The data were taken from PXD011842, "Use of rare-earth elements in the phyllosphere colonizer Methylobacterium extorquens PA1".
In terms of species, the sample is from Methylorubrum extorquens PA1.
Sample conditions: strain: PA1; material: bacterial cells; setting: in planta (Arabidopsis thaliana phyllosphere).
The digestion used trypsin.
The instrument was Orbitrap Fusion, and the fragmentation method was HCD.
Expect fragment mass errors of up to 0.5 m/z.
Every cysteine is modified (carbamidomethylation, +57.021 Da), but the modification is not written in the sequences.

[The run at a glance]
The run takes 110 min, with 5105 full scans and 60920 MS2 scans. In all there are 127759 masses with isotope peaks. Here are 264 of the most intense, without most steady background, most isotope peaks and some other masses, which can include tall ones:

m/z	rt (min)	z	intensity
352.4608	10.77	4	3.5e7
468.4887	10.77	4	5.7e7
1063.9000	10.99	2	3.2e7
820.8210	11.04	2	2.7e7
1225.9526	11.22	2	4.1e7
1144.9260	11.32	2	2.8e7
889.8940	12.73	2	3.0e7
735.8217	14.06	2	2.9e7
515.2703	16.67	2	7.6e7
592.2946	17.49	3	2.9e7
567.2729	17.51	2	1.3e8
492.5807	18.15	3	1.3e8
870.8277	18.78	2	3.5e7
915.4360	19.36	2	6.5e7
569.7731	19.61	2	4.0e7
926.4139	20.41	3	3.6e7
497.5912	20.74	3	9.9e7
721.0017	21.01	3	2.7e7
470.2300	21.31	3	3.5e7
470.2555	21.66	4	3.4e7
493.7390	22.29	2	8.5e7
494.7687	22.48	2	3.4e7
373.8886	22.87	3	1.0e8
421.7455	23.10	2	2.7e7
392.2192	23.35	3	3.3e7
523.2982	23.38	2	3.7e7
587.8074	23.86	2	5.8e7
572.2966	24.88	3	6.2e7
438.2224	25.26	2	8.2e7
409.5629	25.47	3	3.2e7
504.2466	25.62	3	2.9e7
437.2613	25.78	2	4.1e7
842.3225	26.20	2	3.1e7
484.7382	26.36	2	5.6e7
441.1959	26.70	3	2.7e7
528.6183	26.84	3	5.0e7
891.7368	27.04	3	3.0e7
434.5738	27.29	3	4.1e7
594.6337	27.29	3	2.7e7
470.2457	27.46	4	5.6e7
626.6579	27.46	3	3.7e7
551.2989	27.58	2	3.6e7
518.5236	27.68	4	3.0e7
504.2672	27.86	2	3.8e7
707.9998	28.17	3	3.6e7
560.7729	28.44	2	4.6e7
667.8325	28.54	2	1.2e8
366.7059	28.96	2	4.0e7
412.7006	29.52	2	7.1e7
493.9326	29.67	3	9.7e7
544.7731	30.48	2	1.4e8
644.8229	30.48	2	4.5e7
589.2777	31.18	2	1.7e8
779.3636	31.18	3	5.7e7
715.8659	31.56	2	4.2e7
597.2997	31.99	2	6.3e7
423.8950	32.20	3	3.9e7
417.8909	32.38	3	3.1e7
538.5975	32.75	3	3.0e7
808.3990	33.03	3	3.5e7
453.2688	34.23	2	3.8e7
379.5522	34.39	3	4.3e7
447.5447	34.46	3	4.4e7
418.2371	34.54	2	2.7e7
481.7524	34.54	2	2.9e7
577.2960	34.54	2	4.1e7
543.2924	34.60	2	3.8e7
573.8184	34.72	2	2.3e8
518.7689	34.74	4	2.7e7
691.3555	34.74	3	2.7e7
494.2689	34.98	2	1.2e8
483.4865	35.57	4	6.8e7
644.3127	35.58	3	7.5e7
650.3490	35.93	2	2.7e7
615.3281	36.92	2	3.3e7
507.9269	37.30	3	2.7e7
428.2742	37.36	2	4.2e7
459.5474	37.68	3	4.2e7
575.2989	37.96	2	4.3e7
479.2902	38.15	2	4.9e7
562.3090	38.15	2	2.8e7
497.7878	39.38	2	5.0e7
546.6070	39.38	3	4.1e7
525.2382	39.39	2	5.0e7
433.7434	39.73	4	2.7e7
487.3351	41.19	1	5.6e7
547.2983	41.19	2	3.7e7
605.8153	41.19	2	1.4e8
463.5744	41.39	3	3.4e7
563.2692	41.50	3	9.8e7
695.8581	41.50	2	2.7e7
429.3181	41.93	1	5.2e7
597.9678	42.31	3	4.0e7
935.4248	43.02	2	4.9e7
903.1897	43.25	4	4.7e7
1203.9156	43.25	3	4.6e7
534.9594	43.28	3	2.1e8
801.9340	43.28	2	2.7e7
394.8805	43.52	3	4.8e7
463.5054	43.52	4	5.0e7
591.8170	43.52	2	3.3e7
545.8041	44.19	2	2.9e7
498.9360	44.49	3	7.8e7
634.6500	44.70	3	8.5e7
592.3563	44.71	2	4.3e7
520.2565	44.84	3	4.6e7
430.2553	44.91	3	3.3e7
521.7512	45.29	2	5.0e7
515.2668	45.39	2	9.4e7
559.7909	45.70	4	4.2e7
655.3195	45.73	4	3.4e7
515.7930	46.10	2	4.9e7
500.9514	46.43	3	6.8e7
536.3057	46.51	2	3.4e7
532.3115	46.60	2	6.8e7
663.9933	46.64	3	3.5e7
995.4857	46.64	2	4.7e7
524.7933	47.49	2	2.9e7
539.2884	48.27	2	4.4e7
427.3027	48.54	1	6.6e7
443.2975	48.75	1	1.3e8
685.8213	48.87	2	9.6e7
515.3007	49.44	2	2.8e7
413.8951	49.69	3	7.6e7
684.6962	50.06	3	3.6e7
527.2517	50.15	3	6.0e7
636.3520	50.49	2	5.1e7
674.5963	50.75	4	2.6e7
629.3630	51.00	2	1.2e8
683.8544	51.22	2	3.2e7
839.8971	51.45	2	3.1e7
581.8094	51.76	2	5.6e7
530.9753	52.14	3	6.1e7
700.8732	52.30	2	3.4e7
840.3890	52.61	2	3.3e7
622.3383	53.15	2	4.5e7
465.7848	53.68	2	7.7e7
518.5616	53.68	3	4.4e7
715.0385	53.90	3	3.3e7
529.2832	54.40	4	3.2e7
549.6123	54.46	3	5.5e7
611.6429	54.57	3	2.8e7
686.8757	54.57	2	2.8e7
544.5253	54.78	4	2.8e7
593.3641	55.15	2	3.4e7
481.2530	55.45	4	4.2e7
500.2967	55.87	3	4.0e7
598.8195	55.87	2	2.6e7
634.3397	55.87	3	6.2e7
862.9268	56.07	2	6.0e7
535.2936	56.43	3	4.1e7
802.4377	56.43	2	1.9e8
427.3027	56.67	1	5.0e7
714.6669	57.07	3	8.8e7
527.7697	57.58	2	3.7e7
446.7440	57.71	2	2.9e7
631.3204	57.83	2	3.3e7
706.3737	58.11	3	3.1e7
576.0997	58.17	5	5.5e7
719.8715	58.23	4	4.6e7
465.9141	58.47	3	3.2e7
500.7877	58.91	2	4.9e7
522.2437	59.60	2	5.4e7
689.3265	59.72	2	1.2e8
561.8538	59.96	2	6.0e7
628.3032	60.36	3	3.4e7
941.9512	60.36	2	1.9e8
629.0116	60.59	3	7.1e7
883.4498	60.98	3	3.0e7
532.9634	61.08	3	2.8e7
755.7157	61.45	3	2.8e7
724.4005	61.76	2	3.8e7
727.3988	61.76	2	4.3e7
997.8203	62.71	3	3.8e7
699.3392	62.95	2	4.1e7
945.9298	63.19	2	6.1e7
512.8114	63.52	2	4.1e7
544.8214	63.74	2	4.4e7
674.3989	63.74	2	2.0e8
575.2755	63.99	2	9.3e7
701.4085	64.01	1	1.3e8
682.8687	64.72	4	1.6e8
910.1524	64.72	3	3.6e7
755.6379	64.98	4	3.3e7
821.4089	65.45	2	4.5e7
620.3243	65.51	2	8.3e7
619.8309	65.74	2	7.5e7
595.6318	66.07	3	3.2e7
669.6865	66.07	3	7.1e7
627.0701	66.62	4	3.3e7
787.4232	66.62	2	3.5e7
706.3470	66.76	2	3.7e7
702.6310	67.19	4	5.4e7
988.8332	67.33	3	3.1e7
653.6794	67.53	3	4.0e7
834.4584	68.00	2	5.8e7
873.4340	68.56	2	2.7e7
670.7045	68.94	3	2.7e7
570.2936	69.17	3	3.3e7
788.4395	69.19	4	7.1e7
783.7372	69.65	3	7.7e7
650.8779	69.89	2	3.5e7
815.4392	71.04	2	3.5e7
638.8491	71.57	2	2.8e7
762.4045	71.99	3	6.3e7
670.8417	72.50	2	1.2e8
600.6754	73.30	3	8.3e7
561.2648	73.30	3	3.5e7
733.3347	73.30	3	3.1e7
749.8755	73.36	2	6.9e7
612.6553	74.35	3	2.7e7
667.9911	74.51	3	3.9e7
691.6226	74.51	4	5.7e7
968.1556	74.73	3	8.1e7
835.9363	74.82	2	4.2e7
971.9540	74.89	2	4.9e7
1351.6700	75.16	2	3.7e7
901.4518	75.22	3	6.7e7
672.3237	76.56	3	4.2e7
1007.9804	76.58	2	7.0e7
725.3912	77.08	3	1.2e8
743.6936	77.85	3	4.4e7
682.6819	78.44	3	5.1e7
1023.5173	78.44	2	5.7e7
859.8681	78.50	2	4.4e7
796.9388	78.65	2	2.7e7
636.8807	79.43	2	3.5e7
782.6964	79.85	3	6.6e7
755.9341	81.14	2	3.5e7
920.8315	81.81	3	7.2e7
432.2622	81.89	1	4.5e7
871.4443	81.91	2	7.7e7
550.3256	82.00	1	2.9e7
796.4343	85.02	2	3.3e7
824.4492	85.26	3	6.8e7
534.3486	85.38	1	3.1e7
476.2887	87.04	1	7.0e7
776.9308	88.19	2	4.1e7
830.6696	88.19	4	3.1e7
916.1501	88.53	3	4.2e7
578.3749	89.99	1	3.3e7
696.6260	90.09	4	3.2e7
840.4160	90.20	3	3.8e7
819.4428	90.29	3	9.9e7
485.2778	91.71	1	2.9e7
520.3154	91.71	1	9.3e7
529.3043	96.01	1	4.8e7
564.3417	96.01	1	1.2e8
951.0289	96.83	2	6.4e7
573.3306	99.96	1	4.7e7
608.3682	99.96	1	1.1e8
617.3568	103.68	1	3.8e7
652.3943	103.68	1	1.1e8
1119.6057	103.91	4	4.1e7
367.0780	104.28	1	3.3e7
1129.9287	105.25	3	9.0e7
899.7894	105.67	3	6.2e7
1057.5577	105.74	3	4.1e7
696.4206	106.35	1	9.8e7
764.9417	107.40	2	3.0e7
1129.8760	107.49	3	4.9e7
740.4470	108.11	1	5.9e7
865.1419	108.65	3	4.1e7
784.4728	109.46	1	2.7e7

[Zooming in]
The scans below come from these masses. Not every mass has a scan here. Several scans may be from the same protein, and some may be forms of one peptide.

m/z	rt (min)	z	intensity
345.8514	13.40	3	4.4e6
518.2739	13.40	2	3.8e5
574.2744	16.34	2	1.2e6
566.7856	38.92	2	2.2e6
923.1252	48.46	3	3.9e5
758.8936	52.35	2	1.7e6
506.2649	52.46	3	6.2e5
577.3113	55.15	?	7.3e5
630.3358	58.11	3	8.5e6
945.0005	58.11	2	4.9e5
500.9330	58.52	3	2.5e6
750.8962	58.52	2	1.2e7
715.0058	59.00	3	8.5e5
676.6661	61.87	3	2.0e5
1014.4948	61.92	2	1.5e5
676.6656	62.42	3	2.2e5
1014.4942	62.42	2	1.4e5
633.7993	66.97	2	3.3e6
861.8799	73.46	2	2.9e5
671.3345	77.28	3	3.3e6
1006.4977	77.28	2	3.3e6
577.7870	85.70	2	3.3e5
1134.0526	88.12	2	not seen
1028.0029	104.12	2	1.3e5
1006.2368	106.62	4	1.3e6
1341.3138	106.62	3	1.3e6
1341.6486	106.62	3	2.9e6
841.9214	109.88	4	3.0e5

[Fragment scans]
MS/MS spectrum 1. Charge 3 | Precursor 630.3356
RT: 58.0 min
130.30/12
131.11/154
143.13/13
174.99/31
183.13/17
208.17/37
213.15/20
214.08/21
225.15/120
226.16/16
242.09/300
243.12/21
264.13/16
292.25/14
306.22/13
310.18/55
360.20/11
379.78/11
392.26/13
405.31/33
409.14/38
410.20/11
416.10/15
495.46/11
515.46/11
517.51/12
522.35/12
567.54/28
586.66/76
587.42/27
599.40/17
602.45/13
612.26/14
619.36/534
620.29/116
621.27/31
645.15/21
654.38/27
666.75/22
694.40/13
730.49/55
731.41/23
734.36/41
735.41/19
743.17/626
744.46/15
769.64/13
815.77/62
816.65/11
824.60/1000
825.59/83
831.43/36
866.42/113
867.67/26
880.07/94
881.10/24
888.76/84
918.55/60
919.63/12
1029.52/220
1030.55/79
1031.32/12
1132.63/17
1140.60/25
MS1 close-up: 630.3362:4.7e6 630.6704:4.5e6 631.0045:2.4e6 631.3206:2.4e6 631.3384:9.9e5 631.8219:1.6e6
Interpreted peaks:
m/z 174.99: y1
m/z 214.08: a2
m/z 225.15: b2-NH3
m/z 242.09: b2
m/z 310.18: y5²⁺
m/z 405.31: b3
m/z 409.14: y3
m/z 410.20: y3 M+1
m/z 619.36: y5
m/z 620.29: y5 M+1
m/z 645.15: y11²⁺
m/z 734.36: y6
m/z 735.41: y6 M+1
m/z 743.17: y13²⁺
m/z 824.60: y14²⁺
m/z 831.43: y7
m/z 888.76: y15²⁺
m/z 918.55: y8
m/z 919.63: y8 M+1
Interpretation: LQYPVRVDSPDPIYAR (confidence 0.99)

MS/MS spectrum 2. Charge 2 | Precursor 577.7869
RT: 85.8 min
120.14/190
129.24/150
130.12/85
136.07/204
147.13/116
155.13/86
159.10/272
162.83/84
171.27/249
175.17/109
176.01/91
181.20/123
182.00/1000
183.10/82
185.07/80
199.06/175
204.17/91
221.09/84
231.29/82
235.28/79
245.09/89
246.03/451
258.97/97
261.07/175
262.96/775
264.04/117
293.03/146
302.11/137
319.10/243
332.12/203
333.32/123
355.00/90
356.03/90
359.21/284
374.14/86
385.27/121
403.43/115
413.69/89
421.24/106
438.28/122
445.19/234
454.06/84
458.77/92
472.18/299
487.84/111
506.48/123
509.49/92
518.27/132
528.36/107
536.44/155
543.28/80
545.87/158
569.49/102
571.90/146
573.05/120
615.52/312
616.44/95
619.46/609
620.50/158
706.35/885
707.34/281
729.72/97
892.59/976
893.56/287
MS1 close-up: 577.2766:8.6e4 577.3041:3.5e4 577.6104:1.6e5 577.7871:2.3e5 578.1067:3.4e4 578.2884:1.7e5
Interpreted peaks:
m/z 120.14: imm. F
m/z 159.10: imm. W
m/z 175.17: y1
m/z 235.28: a2
m/z 245.09: b2-H2O
m/z 246.03: y2
m/z 262.96: b2
m/z 359.21: y3
m/z 421.24: a3
m/z 472.18: y4
m/z 619.46: y5
m/z 620.50: y5 M+1
m/z 706.35: y6
m/z 707.34: y6 M+1
m/z 892.59: y7
m/z 893.56: y7 M+1
Interpretation: DM[+15.9949]WSFLIAR (confidence 0.99)

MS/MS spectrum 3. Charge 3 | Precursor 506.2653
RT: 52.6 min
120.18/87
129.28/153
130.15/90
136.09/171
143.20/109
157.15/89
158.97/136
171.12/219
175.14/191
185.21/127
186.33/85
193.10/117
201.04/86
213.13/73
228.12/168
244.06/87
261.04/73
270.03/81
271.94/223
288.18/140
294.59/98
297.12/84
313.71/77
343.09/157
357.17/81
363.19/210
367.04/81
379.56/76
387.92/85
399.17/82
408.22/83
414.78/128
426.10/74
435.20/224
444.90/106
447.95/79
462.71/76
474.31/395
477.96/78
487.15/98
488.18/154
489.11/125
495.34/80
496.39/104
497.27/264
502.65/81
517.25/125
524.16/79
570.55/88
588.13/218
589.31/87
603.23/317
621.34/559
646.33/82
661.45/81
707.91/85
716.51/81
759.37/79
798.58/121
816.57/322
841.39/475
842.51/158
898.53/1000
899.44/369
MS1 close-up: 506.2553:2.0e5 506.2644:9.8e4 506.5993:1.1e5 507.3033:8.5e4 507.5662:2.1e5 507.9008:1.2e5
Interpreted peaks:
m/z 157.15: y1-H2O
m/z 175.14: y1
m/z 261.04: b2
m/z 288.18: y2
m/z 379.56: b7²⁺
m/z 399.17: y3-H2O or b8-H2O²⁺
m/z 408.22: b8²⁺
m/z 474.31: y4
m/z 517.25: b4
m/z 588.13: b5
m/z 589.31: b5 M+1
m/z 603.23: y5
m/z 759.37: y7
m/z 816.57: y8
Interpretation: M[+15.9949]LQQAIGGVEGEIR (confidence 0.99)

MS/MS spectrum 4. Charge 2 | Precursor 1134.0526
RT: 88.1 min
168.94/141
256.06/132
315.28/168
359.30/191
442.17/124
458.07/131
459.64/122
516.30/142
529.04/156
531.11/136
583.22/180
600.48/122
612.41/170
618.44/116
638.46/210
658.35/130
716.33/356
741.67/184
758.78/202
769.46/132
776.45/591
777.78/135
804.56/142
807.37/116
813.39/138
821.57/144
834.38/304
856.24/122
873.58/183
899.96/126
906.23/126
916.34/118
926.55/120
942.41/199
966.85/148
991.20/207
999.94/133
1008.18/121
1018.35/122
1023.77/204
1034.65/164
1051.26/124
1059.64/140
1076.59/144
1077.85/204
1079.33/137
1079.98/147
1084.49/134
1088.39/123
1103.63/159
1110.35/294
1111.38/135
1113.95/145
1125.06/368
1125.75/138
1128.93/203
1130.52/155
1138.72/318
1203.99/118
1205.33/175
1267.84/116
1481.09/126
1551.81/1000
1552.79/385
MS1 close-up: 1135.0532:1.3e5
Interpreted peaks:
m/z 315.28: b3
m/z 359.30: y3
m/z 583.22: b6-H2O
m/z 716.33: b7
m/z 776.45: y13²⁺
m/z 813.39: b8
m/z 834.38: y14²⁺
m/z 1023.77: y8
m/z 1077.85: y19²⁺
m/z 1125.06: parent-H2O²⁺
m/z 1138.72: y9
m/z 1551.81: y13
m/z 1552.79: y13 M+1
Interpretation: LSNATNDPGMKDMWSFLIAR (confidence 0.90)

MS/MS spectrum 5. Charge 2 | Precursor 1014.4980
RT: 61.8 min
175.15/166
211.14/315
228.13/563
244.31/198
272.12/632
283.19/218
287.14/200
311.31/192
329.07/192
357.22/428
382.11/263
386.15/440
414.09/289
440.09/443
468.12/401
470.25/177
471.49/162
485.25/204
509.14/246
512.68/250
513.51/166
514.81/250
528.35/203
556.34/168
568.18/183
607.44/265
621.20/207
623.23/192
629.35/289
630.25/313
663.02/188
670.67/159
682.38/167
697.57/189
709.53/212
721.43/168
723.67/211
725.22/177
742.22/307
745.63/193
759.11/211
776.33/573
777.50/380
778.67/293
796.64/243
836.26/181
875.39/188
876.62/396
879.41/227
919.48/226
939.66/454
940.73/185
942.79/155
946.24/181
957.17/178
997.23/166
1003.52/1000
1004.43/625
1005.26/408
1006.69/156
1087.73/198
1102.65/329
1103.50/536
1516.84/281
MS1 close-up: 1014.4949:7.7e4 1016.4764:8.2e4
Interpreted peaks:
m/z 175.15: y1
m/z 211.14: b2-NH3
m/z 228.13: b2
m/z 272.12: y2
m/z 329.07: a3
m/z 357.22: b3
m/z 386.15: y3
m/z 468.12: b5-NH3
m/z 485.25: b5
m/z 528.35: a6
m/z 556.34: b6
m/z 629.35: y6
m/z 725.22: b8-NH3
m/z 742.22: b8
m/z 776.33: y7
m/z 875.39: y8
m/z 946.24: y9
m/z 1003.52: y10
m/z 1004.43: y10 M+1
m/z 1102.65: y11
Interpretation: VQEAGAADAIVGAVM[+15.9949]GGENPR (confidence 0.99)

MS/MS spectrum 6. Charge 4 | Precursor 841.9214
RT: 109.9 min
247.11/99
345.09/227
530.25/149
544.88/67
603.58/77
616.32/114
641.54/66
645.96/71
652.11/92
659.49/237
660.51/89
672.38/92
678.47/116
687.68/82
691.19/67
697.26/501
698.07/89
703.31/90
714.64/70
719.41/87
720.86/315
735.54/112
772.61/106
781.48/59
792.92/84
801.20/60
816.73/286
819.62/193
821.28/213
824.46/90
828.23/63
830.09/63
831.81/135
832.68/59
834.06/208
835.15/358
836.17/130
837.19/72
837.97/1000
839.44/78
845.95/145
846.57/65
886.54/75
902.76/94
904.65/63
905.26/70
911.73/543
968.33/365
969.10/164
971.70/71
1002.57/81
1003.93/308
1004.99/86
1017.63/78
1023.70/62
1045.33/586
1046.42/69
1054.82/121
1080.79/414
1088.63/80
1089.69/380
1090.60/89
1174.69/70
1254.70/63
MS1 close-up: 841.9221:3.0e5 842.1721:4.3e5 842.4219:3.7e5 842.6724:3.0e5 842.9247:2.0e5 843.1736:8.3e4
Interpreted peaks:
m/z 247.11: b2
m/z 345.09: y3
m/z 530.25: y5
m/z 544.88: y10²⁺
m/z 659.49: y6
m/z 660.51: y6 M+1
m/z 703.31: b19³⁺
m/z 772.61: y15²⁺ or y7
m/z 781.48: b14²⁺
m/z 828.23: y23³⁺
m/z 837.97: y16²⁺
m/z 845.95: b15²⁺
m/z 886.54: y8
m/z 911.73: b16²⁺
m/z 968.33: b17²⁺
m/z 1002.57: y28³⁺
m/z 1003.93: b18²⁺
m/z 1017.63: y9
m/z 1080.79: b20-H2O²⁺
m/z 1088.63: y10
m/z 1089.69: b20²⁺
m/z 1174.69: b22²⁺
m/z 1254.70: b11
Interpretation: DMLLHTATEEIGHIEMLATAVAMNLENAPTK (confidence 0.99)

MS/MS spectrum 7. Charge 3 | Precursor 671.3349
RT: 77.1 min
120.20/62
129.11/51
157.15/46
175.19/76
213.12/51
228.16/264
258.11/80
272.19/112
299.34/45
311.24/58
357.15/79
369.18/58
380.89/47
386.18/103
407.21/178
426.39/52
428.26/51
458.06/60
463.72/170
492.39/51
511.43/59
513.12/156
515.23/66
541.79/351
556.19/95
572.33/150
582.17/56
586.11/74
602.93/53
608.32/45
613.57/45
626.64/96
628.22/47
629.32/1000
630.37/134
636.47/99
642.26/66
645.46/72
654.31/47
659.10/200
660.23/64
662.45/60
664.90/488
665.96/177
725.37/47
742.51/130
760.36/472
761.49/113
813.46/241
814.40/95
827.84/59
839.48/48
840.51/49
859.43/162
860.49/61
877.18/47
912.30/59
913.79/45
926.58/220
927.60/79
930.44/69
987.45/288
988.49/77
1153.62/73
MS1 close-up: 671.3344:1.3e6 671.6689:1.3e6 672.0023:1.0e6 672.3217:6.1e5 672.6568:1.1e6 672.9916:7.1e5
Relative to scan 5, the neutral mass is about 16.00 Da lighter. The peaks in common include that scan's b2, b3, b6, y1, y2, y3 and y6. Moved by the same mass: that scan's y7 to 760.36, y8 to 859.43, y9 to 930.44, y10 to 987.45.
Interpreted peaks:
m/z 157.15: y1-H2O
m/z 175.19: y1
m/z 228.16: b2
m/z 258.11: y4²⁺
m/z 272.19: y2
m/z 357.15: b3
m/z 369.18: y3-NH3
m/z 380.89: y7²⁺
m/z 386.18: y3
m/z 407.21: b9²⁺
m/z 428.26: b4
m/z 463.72: b10²⁺
m/z 513.12: b11²⁺
m/z 515.23: y4
m/z 541.79: b12²⁺
m/z 556.19: b6
m/z 572.33: y5
m/z 629.32: y6
m/z 630.37: y6 M+1
m/z 725.37: b8-NH3
m/z 760.36: y7
m/z 761.49: y7 M+1
m/z 813.46: b9
m/z 814.40: b9 M+1
m/z 859.43: y8
m/z 860.49: y8 M+1
m/z 926.58: b10
m/z 927.60: b10 M+1
m/z 930.44: y9
m/z 987.45: y10
m/z 988.49: y10 M+1
m/z 1153.62: b13
Interpretation: VQEAGAADAIVGAVMGGENPR (confidence 0.99)

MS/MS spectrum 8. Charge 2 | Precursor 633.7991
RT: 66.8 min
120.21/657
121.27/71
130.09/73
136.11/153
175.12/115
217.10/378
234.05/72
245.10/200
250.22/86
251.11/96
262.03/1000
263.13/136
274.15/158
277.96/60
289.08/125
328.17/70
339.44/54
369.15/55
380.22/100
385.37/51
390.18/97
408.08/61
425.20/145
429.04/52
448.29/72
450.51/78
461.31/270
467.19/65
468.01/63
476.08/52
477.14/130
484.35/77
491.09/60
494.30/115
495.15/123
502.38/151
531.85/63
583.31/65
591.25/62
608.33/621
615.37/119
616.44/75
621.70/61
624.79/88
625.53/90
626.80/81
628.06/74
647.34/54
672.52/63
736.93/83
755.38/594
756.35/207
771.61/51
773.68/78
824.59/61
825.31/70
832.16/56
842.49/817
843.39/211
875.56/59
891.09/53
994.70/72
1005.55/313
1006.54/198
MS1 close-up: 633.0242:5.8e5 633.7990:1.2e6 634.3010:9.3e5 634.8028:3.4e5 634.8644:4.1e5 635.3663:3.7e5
Interpreted peaks:
m/z 136.11: imm. Y
m/z 175.12: y1
m/z 234.05: a2
m/z 245.10: b2-NH3
m/z 262.03: b2
m/z 289.08: y2
m/z 390.18: y3
m/z 408.08: b3-NH3
m/z 425.20: b3
m/z 461.31: y4
m/z 484.35: a4
m/z 494.30: b4-H2O or y8-H2O²⁺
m/z 495.15: b4-NH3
m/z 591.25: y5-NH3
m/z 608.33: y5
m/z 624.79: parent-H2O²⁺
m/z 755.38: y6
m/z 756.35: y6 M+1
m/z 825.31: y7-NH3
m/z 842.49: y7
m/z 843.39: y7 M+1
m/z 1005.55: y8
m/z 1006.54: y8 M+1
Interpretation: FNYSFFATNR (confidence 0.99)

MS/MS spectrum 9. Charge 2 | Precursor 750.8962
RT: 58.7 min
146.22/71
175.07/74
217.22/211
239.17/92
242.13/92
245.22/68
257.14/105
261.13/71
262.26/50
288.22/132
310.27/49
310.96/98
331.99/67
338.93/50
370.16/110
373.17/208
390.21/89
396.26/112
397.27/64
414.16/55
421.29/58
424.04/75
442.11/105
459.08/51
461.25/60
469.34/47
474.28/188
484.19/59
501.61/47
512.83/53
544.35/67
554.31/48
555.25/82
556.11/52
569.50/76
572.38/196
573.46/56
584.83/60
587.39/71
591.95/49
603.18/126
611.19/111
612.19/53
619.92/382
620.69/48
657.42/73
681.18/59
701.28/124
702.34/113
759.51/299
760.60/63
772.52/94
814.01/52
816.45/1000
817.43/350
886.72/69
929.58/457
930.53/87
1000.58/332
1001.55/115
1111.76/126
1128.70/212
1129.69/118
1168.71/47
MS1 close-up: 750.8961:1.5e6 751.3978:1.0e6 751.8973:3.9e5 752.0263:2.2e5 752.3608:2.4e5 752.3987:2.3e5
Relative to scan 3, the neutral mass is about 16.00 Da lighter. Recurring here: scan 3's y1, y2, y4, y5, y7 and y8. Shifted by that mass: that scan's b2 to 245.22, b5 to 572.38.
Interpreted peaks:
m/z 175.07: y1
m/z 217.22: a2
m/z 245.22: b2
m/z 288.22: y2
m/z 373.17: b3
m/z 474.28: y4
m/z 484.19: b4-NH3
m/z 544.35: a5
m/z 554.31: b5-H2O
m/z 555.25: b5-NH3
m/z 572.38: b5
m/z 573.46: b5 M+1
m/z 603.18: y5
m/z 619.92: y12-H2O²⁺
m/z 657.42: a6
m/z 759.51: y7
m/z 760.60: y7 M+1
m/z 816.45: y8
m/z 817.43: y8 M+1
m/z 929.58: y9
m/z 930.53: y9 M+1
m/z 1000.58: y10
m/z 1001.55: y10 M+1
m/z 1128.70: y11
m/z 1129.69: y11 M+1
Interpretation: MLQQAIGGVEGEIR (confidence 0.99)

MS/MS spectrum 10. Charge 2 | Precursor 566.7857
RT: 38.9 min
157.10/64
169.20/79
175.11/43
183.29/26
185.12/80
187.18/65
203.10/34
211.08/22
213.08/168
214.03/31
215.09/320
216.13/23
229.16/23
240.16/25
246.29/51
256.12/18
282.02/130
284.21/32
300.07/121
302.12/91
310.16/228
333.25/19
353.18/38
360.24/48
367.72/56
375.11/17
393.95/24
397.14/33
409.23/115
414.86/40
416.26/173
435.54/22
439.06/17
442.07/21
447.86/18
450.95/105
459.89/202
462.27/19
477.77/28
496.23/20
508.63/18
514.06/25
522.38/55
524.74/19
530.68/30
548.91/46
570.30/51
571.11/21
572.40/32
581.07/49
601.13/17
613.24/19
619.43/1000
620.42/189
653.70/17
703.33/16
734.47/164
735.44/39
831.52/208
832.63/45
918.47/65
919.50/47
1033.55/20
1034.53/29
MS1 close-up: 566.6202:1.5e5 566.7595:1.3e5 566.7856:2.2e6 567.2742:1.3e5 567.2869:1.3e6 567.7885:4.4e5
Relative to scan 1, the neutral mass is about 756.43 Da lighter. Recurring here: scan 1's y1, y3, y5, y5²⁺, y6, y7 and y8.
Interpreted peaks:
m/z 157.10: y1-H2O
m/z 175.11: y1
m/z 187.18: a2
m/z 215.09: b2
m/z 229.16: y2-NH3
m/z 246.29: y2
m/z 284.21: b3-H2O
m/z 302.12: b3
m/z 310.16: y5²⁺
m/z 367.72: y6²⁺
m/z 409.23: y3
m/z 416.26: y7²⁺
m/z 450.95: y8-H2O²⁺
m/z 459.89: y8²⁺
m/z 496.23: b5-H2O
m/z 522.38: y4
m/z 619.43: y5
m/z 620.42: y5 M+1
m/z 734.47: y6
m/z 735.44: y6 M+1
m/z 831.52: y7
m/z 832.63: y7 M+1
m/z 918.47: y8
m/z 919.50: y8 M+1
m/z 1033.55: y9
Interpretation: VDSPDPIYAR (confidence 0.99)

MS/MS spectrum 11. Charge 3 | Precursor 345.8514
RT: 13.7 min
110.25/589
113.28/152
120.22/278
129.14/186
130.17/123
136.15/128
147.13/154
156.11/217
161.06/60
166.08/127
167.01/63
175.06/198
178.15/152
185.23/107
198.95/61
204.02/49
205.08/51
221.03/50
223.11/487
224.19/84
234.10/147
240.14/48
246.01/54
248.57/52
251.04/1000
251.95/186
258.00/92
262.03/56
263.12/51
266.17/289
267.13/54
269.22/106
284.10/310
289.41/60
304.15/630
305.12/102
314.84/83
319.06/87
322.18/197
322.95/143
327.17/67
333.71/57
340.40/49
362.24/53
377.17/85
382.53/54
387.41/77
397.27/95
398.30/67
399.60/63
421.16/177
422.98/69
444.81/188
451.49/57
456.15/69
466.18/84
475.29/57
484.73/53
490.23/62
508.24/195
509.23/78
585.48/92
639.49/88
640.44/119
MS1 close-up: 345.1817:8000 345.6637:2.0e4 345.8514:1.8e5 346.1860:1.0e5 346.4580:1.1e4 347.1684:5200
Interpreted peaks:
m/z 110.25: imm. H
m/z 147.13: y1
m/z 223.11: a2
m/z 251.04: b2
m/z 266.17: y2-H2O
m/z 284.10: y2
m/z 304.15: b3-H2O
m/z 322.18: b3
m/z 377.17: b7²⁺
m/z 397.27: y3
m/z 490.23: b5-H2O
m/z 508.24: b5
m/z 509.23: b5 M+1
Interpretation: HIAEGMLHK (confidence 0.99)

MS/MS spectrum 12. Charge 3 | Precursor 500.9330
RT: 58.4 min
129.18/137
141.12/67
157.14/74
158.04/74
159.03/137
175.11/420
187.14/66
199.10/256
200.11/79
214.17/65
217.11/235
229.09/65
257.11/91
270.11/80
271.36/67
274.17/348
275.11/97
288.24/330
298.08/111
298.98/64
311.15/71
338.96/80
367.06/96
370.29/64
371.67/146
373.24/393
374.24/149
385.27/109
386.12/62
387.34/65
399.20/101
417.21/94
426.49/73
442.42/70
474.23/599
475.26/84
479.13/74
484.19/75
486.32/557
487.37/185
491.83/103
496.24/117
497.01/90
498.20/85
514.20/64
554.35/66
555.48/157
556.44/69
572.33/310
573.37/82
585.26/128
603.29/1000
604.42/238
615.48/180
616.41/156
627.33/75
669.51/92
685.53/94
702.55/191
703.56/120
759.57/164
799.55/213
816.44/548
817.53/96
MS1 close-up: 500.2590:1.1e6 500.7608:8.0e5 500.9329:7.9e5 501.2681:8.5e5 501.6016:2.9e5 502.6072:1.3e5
The same neutral mass as scan 9, in a different charge state and at about the same time. The peaks in common include that scan's b3, b5, y1, y2, y4, y5, y7 and y8.
Interpreted peaks:
m/z 157.14: y1-H2O
m/z 158.04: y1-NH3
m/z 175.11: y1
m/z 217.11: a2
m/z 288.24: y2
m/z 373.24: b3
m/z 417.21: y3
m/z 474.23: y4
m/z 475.26: y4 M+1
m/z 484.19: b4-NH3
m/z 491.83: y10-H2O²⁺
m/z 554.35: b5-H2O
m/z 572.33: b5
m/z 573.37: b5 M+1
m/z 603.29: y5
m/z 604.42: y5 M+1
m/z 685.53: y13²⁺ or b6
m/z 702.55: y6
m/z 759.57: y7
m/z 816.44: y8
m/z 817.53: y8 M+1
Interpretation: MLQQAIGGVEGEIR (confidence 0.99)

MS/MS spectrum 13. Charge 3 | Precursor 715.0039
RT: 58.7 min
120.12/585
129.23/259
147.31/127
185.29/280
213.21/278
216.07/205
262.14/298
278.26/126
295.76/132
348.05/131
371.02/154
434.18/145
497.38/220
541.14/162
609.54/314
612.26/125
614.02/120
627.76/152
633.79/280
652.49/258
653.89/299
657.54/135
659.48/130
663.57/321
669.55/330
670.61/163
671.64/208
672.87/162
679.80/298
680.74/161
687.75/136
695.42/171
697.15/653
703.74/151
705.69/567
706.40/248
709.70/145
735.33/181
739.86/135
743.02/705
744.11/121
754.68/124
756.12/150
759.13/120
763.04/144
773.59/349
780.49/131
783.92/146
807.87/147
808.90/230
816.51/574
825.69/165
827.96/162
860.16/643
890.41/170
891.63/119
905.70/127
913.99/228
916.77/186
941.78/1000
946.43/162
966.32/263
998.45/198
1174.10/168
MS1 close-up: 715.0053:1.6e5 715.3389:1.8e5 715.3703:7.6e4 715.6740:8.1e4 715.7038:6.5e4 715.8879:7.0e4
Interpreted peaks:
m/z 120.12: imm. F
m/z 262.14: b2
m/z 278.26: y5²⁺
m/z 633.79: y12²⁺
m/z 652.49: y6
m/z 659.48: b5
m/z 669.55: y13²⁺
m/z 706.40: y7-NH3
m/z 743.02: y14²⁺
m/z 780.49: y8
m/z 816.51: y15²⁺
m/z 860.16: y16²⁺
m/z 941.78: y17²⁺
m/z 998.45: y18²⁺
Interpretation: FNYSFFATNRDGAPPPEGR (confidence 0.99)

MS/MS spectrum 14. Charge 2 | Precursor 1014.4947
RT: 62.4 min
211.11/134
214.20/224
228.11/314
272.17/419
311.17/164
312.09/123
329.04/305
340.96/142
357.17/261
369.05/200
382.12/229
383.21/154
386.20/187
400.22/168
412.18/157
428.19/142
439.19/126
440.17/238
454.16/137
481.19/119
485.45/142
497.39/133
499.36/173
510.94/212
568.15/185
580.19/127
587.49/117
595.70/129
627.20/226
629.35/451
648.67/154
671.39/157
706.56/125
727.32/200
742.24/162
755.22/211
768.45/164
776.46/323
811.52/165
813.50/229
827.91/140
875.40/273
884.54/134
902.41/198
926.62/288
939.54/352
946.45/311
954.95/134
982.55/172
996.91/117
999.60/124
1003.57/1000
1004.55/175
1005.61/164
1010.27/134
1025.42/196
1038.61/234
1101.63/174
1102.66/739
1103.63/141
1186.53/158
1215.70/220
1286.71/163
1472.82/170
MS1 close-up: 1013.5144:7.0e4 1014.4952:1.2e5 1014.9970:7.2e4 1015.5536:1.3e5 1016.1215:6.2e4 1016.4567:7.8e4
Same precursor as scan 5. Shared peaks include that scan's y2, y3, y6, y7, y8, y9, y10 and y11.
Interpreted peaks:
m/z 211.11: b2-NH3
m/z 228.11: b2
m/z 272.17: y2
m/z 329.04: a3
m/z 357.17: b3
m/z 386.20: y3
m/z 400.22: a4
m/z 428.19: b4
m/z 485.45: b5
m/z 627.20: b7
m/z 629.35: y6
m/z 742.24: b8
m/z 776.46: y7
m/z 813.50: b9
m/z 875.40: y8
m/z 926.62: b10
m/z 946.45: y9
m/z 1003.57: y10
m/z 1004.55: y10 M+1
m/z 1025.42: b11
m/z 1102.66: y11
m/z 1103.63: y11 M+1
m/z 1215.70: y12
m/z 1286.71: y13
m/z 1472.82: y15
Interpretation: VQEAGAADAIVGAVM[+15.9949]GGENPR (confidence 0.99)

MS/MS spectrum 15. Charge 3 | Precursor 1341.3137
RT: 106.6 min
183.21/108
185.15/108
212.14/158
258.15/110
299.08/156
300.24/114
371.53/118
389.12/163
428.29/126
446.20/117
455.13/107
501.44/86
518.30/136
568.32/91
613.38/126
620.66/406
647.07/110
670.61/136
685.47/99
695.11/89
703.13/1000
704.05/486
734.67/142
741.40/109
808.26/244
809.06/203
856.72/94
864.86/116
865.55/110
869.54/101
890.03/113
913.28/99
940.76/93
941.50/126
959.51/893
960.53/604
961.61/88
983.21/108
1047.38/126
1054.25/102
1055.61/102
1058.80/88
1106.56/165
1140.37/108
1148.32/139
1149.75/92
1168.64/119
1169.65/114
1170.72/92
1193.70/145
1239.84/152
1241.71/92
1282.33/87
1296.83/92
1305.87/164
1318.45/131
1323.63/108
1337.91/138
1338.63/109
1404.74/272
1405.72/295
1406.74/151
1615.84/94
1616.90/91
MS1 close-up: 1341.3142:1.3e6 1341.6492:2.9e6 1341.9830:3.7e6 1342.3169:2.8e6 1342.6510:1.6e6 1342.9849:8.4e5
Interpreted peaks:
m/z 258.15: y2-NH3
m/z 371.53: b6²⁺
m/z 389.12: y3
m/z 518.30: y4
m/z 613.38: b5
m/z 620.66: b10²⁺
m/z 703.13: y12²⁺
m/z 741.40: b6
m/z 808.26: y14²⁺
m/z 869.54: b7
m/z 940.76: b16²⁺
m/z 941.50: y8-H2O
m/z 959.51: y8
m/z 960.53: y8 M+1
m/z 1055.61: b8
m/z 1106.56: y9
m/z 1148.32: b21²⁺ or y22-H2O²⁺
m/z 1168.64: b9
m/z 1193.70: y10
m/z 1338.63: b11
m/z 1404.74: y12
m/z 1405.72: y12 M+1
Interpretation: DTMHQQQWLAVIEELGGTEGALPIPNSFPQSEENQK (confidence 0.99)

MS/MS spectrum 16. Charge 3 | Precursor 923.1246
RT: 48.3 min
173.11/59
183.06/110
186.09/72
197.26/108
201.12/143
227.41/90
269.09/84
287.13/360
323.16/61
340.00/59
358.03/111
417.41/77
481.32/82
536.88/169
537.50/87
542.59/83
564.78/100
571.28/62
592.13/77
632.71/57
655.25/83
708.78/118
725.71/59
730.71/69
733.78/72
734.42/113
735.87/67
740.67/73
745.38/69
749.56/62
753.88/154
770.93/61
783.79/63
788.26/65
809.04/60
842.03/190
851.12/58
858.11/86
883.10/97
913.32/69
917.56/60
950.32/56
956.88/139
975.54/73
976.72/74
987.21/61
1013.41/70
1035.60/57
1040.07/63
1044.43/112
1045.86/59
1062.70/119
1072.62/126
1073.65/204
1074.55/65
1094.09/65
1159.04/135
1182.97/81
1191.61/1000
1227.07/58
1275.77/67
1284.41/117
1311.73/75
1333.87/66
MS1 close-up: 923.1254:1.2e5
Interpreted peaks: none made
Interpretation: not identified

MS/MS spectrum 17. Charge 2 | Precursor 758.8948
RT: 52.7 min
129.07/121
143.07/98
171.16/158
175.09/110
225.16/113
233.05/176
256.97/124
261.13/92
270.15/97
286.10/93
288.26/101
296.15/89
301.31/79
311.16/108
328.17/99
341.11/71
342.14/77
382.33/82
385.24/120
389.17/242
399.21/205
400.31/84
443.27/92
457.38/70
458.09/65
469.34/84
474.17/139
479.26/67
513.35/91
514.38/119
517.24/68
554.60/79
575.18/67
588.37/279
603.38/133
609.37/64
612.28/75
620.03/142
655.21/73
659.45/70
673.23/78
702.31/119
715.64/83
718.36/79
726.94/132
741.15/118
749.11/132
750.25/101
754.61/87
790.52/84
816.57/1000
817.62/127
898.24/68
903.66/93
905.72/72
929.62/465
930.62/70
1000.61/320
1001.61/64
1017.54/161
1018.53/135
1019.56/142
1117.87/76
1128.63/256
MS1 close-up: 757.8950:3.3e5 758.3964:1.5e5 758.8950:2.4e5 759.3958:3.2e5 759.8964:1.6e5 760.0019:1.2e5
The same neutral mass as scan 3, in a different charge state and at about the same time. Recurring here: scan 3's b2, b4, b5, y1, y2, y4, y5 and y8.
Interpreted peaks:
m/z 175.09: y1
m/z 233.05: a2
m/z 261.13: b2
m/z 270.15: y2-H2O
m/z 288.26: y2
m/z 389.17: b3
m/z 399.21: y3-H2O
m/z 457.38: y4-NH3
m/z 474.17: y4
m/z 517.24: b4
m/z 588.37: b5
m/z 603.38: y5
m/z 702.31: y6
m/z 816.57: y8
m/z 817.62: y8 M+1
m/z 929.62: y9
m/z 930.62: y9 M+1
m/z 1000.61: y10
m/z 1001.61: y10 M+1
m/z 1128.63: y11
Interpretation: M[+15.9949]LQQAIGGVEGEIR (confidence 0.99)

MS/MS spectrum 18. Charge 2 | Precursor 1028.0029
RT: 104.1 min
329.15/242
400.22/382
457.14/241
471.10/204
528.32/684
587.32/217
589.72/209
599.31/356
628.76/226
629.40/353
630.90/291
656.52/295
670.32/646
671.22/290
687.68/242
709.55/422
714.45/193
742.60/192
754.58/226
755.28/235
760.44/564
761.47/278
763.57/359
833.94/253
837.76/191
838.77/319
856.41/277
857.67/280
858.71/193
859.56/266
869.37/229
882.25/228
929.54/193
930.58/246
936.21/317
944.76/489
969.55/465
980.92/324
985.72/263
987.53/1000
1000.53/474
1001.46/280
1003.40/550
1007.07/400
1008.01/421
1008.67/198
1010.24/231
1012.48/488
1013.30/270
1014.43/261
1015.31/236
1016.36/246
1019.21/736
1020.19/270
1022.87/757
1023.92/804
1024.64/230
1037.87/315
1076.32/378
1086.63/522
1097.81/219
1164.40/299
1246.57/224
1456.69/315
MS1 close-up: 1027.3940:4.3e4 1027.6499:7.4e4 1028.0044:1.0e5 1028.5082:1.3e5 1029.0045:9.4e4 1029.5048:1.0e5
Against scan 7, this peptide measures about 43.01 Da heavier. Shared peaks include scan 7's y6, y7, y8, y9 and y10. Moved by the same mass: scan 7's b3 to 400.22, b6 to 599.31, b9 to 856.41, b10 to 969.55.
Interpreted peaks:
m/z 400.22: b3
m/z 528.32: b5
m/z 599.31: b6
m/z 629.40: y6
m/z 670.32: b7
m/z 671.22: b7 M+1
m/z 760.44: y7
m/z 761.47: y7 M+1
m/z 856.41: b9
m/z 859.56: y8
m/z 930.58: y9
m/z 969.55: b10
m/z 987.53: y10
m/z 1019.21: parent-H2O²⁺
m/z 1086.63: y11
m/z 1456.69: y15
Interpretation: [+43.0058]-VQEAGAADAIVGAVMGGENPR (confidence 0.90)

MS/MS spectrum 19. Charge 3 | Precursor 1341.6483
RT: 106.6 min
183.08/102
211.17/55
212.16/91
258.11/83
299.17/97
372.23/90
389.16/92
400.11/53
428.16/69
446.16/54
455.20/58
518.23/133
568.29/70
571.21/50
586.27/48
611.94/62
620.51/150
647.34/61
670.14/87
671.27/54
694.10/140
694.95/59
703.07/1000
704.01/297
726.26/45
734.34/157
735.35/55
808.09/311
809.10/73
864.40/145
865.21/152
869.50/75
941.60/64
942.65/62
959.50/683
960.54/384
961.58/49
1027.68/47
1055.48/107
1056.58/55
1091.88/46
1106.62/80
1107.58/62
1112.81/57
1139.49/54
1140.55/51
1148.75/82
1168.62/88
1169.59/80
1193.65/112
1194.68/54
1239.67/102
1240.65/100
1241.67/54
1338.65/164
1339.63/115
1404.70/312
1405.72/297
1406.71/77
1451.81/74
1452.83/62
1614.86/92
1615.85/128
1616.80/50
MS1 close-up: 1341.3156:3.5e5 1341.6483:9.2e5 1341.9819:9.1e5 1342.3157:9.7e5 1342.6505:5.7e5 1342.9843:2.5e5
Interpreted peaks:
m/z 258.11: y2-NH3
m/z 372.23: y3-NH3
m/z 389.16: y3
m/z 518.23: y4
m/z 620.51: b10²⁺
m/z 647.34: y5
m/z 670.14: b11²⁺
m/z 703.07: y12²⁺
m/z 734.34: y6
m/z 735.35: y6 M+1
m/z 808.09: y14²⁺
m/z 864.40: y15²⁺
m/z 869.50: b7
m/z 941.60: y8-H2O
m/z 959.50: y8
m/z 960.54: y8 M+1
m/z 1055.48: b8
m/z 1056.58: b8 M+1
m/z 1106.62: y9
m/z 1107.58: y9 M+1
m/z 1112.81: b20²⁺
m/z 1168.62: b9
m/z 1169.59: b9 M+1
m/z 1193.65: y10
m/z 1194.68: y10 M+1
m/z 1239.67: b10
m/z 1240.65: b10 M+1
m/z 1338.65: b11
m/z 1339.63: b11 M+1
m/z 1404.70: y12
m/z 1405.72: y12 M+1
m/z 1451.81: b12
m/z 1452.83: b12 M+1
m/z 1614.86: y14
Interpretation: DTMHQQQWLAVIEELGGTEGALPIPNSFPQSEENQK isolated at M+1 (confidence 0.90)

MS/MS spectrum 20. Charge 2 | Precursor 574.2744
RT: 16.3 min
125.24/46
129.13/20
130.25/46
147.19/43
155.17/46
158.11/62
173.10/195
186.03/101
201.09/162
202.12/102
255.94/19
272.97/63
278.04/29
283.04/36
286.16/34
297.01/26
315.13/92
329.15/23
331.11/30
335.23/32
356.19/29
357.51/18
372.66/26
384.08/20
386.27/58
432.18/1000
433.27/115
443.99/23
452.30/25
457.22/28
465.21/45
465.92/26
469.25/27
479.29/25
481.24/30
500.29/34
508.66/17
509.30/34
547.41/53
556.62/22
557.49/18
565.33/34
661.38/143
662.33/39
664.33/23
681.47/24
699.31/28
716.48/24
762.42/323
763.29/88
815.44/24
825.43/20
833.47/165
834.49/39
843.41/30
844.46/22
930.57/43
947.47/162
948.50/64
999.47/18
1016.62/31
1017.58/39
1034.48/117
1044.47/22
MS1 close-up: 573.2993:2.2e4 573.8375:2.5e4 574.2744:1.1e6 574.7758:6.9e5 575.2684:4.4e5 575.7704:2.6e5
Compared with scan 4, the neutral mass is about 1119.56 Da lighter. Shared peaks include that scan's b3 and b7. Shifted by that mass: that scan's y13 to 432.18 (y4 here).
Interpreted peaks:
m/z 129.13: y1-H2O
m/z 147.19: y1
m/z 173.10: a2
m/z 201.09: b2
m/z 315.13: b3
m/z 335.23: y3
m/z 386.27: b4
m/z 432.18: y4
m/z 433.27: y4 M+1
m/z 469.25: b5-H2O
m/z 547.41: y5
m/z 565.33: parent-H2O²⁺
m/z 661.38: y6
m/z 662.33: y6 M+1
m/z 699.31: b7-NH3
m/z 716.48: b7
m/z 762.42: y7
m/z 763.29: y7 M+1
m/z 815.44: y8-H2O
m/z 833.47: y8
m/z 834.49: y8 M+1
m/z 947.47: y9
m/z 948.50: y9 M+1
m/z 1017.58: y10-NH3
m/z 1034.48: y10
Interpretation: LSNATNDPGMK (confidence 0.99)

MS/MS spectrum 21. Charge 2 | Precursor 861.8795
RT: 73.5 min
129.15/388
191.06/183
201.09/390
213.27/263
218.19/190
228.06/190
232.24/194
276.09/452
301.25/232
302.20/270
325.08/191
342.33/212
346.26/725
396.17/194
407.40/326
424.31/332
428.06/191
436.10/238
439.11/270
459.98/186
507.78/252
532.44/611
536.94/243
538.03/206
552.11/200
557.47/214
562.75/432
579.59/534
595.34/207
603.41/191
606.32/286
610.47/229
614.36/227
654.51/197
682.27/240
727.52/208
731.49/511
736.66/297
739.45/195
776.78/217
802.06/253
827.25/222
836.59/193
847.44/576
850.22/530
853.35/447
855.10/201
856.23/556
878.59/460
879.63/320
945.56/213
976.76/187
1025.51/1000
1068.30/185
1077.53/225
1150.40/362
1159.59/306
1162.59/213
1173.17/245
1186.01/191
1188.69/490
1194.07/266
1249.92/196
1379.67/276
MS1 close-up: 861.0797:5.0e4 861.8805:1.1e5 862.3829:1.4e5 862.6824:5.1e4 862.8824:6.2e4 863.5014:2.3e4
Interpreted peaks:
m/z 232.24: a2
m/z 346.26: y3
m/z 407.40: b3
m/z 532.44: y4
m/z 603.41: y5
m/z 731.49: y6
m/z 853.35: parent-H2O²⁺
m/z 878.59: y7
m/z 879.63: y7 M+1
m/z 1025.51: y8
m/z 1188.69: y9
Interpretation: VCM[+15.9949]QYFFQAWGNR (confidence 0.99)

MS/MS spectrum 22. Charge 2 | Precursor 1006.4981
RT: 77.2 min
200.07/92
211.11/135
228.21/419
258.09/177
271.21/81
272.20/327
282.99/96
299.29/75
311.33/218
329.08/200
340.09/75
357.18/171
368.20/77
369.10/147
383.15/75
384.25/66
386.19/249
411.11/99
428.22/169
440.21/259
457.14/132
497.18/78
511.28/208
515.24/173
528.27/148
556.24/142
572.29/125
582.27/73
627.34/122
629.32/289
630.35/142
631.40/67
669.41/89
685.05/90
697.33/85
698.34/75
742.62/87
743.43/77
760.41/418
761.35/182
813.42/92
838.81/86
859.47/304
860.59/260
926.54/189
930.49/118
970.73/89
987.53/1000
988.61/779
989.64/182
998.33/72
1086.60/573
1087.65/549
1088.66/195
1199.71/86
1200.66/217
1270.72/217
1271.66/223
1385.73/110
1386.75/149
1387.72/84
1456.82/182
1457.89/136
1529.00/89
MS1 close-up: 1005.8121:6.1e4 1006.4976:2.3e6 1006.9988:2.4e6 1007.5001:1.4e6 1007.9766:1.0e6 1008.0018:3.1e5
Same neutral mass as scan 7, at another charge and at about the same time. The peaks in common include scan 7's y3, y4, y5, y6, y7, y8, y9 and y10.
Interpreted peaks:
m/z 200.07: a2
m/z 211.11: b2-NH3
m/z 228.21: b2
m/z 272.20: y2
m/z 340.09: b3-NH3
m/z 357.18: b3
m/z 368.20: y3-H2O
m/z 386.19: y3
m/z 428.22: b4
m/z 497.18: y4-H2O
m/z 515.24: y4
m/z 528.27: a6
m/z 556.24: b6
m/z 572.29: y5
m/z 627.34: b7
m/z 629.32: y6
m/z 630.35: y6 M+1
m/z 760.41: y7
m/z 761.35: y7 M+1
m/z 813.42: b9
m/z 859.47: y8
m/z 926.54: b10
m/z 930.49: y9
m/z 987.53: y10
m/z 988.61: y10 M+1
m/z 998.33: parent-NH3²⁺
m/z 1086.60: y11
m/z 1199.71: y12
m/z 1270.72: y13
m/z 1385.73: y14
m/z 1456.82: y15
m/z 1457.89: y15 M+1
Interpretation: VQEAGAADAIVGAVMGGENPR (confidence 0.99)

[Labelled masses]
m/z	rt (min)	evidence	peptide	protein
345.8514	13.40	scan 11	HIAEGMLHK	Catalase (A0A1S1P294)
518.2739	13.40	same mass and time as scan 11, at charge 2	HIAEGMLHK	Catalase (A0A1S1P294)
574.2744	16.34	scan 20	LSNATNDPGMK	Catalase (A0A1S1P294)
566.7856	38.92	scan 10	VDSPDPIYAR	Catalase (A0A1S1P294)
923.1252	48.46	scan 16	no label	-
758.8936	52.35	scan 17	M[+15.9949]LQQAIGGVEGEIR	Catalase (A0A1S1P294)
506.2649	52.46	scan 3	M[+15.9949]LQQAIGGVEGEIR	Catalase (A0A1S1P294)
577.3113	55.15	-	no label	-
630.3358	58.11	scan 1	LQYPVRVDSPDPIYAR	Catalase (A0A1S1P294)
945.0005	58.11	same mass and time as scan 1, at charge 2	LQYPVRVDSPDPIYAR	Catalase (A0A1S1P294)
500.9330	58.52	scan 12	MLQQAIGGVEGEIR	Catalase (A0A1S1P294)
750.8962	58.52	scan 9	MLQQAIGGVEGEIR	Catalase (A0A1S1P294)
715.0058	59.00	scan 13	FNYSFFATNRDGAPPPEGR	Catalase (A0A1S1P294)
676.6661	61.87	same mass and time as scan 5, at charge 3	VQEAGAADAIVGAVM[+15.9949]GGENPR	Catalase (A0A1S1P294)
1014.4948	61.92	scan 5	VQEAGAADAIVGAVM[+15.9949]GGENPR	Catalase (A0A1S1P294)
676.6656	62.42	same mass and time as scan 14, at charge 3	VQEAGAADAIVGAVM[+15.9949]GGENPR	Catalase (A0A1S1P294)
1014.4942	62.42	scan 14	VQEAGAADAIVGAVM[+15.9949]GGENPR	Catalase (A0A1S1P294)
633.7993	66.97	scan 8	FNYSFFATNR	Catalase (A0A1S1P294)
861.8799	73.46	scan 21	VCM[+15.9949]QYFFQAWGNR	Catalase (A0A1S1P294)
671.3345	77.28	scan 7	VQEAGAADAIVGAVMGGENPR	Catalase (A0A1S1P294)
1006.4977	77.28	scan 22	VQEAGAADAIVGAVMGGENPR	Catalase (A0A1S1P294)
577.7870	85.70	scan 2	DM[+15.9949]WSFLIAR	Catalase (A0A1S1P294)
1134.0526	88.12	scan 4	LSNATNDPGMKDMWSFLIAR	Catalase (A0A1S1P294)
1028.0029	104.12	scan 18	[+43.0058]-VQEAGAADAIVGAVMGGENPR	Catalase (A0A1S1P294)
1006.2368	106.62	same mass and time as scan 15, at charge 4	DTMHQQQWLAVIEELGGTEGALPIPNSFPQSEENQK	Catalase (A0A1S1P294)
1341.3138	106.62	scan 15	DTMHQQQWLAVIEELGGTEGALPIPNSFPQSEENQK	Catalase (A0A1S1P294)
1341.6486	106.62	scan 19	DTMHQQQWLAVIEELGGTEGALPIPNSFPQSEENQK isolated at M+1	Catalase (A0A1S1P294)
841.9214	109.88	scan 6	DMLLHTATEEIGHIEMLATAVAMNLENAPTK	Catalase (A0A1S1P294)

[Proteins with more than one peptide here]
- Scans 1, 2, 3, 4, 5, 6, 7, 8, 9, 10, 11, 12, 13, 14, 15, 17, 18, 19, 20, 21 and 22: 13 peptides of Catalase (BK022_07855, A0A1S1P294, Methylorubrum extorquens). These scans cover residues 8-50, 58-118 and 169-243 of its 285 residues.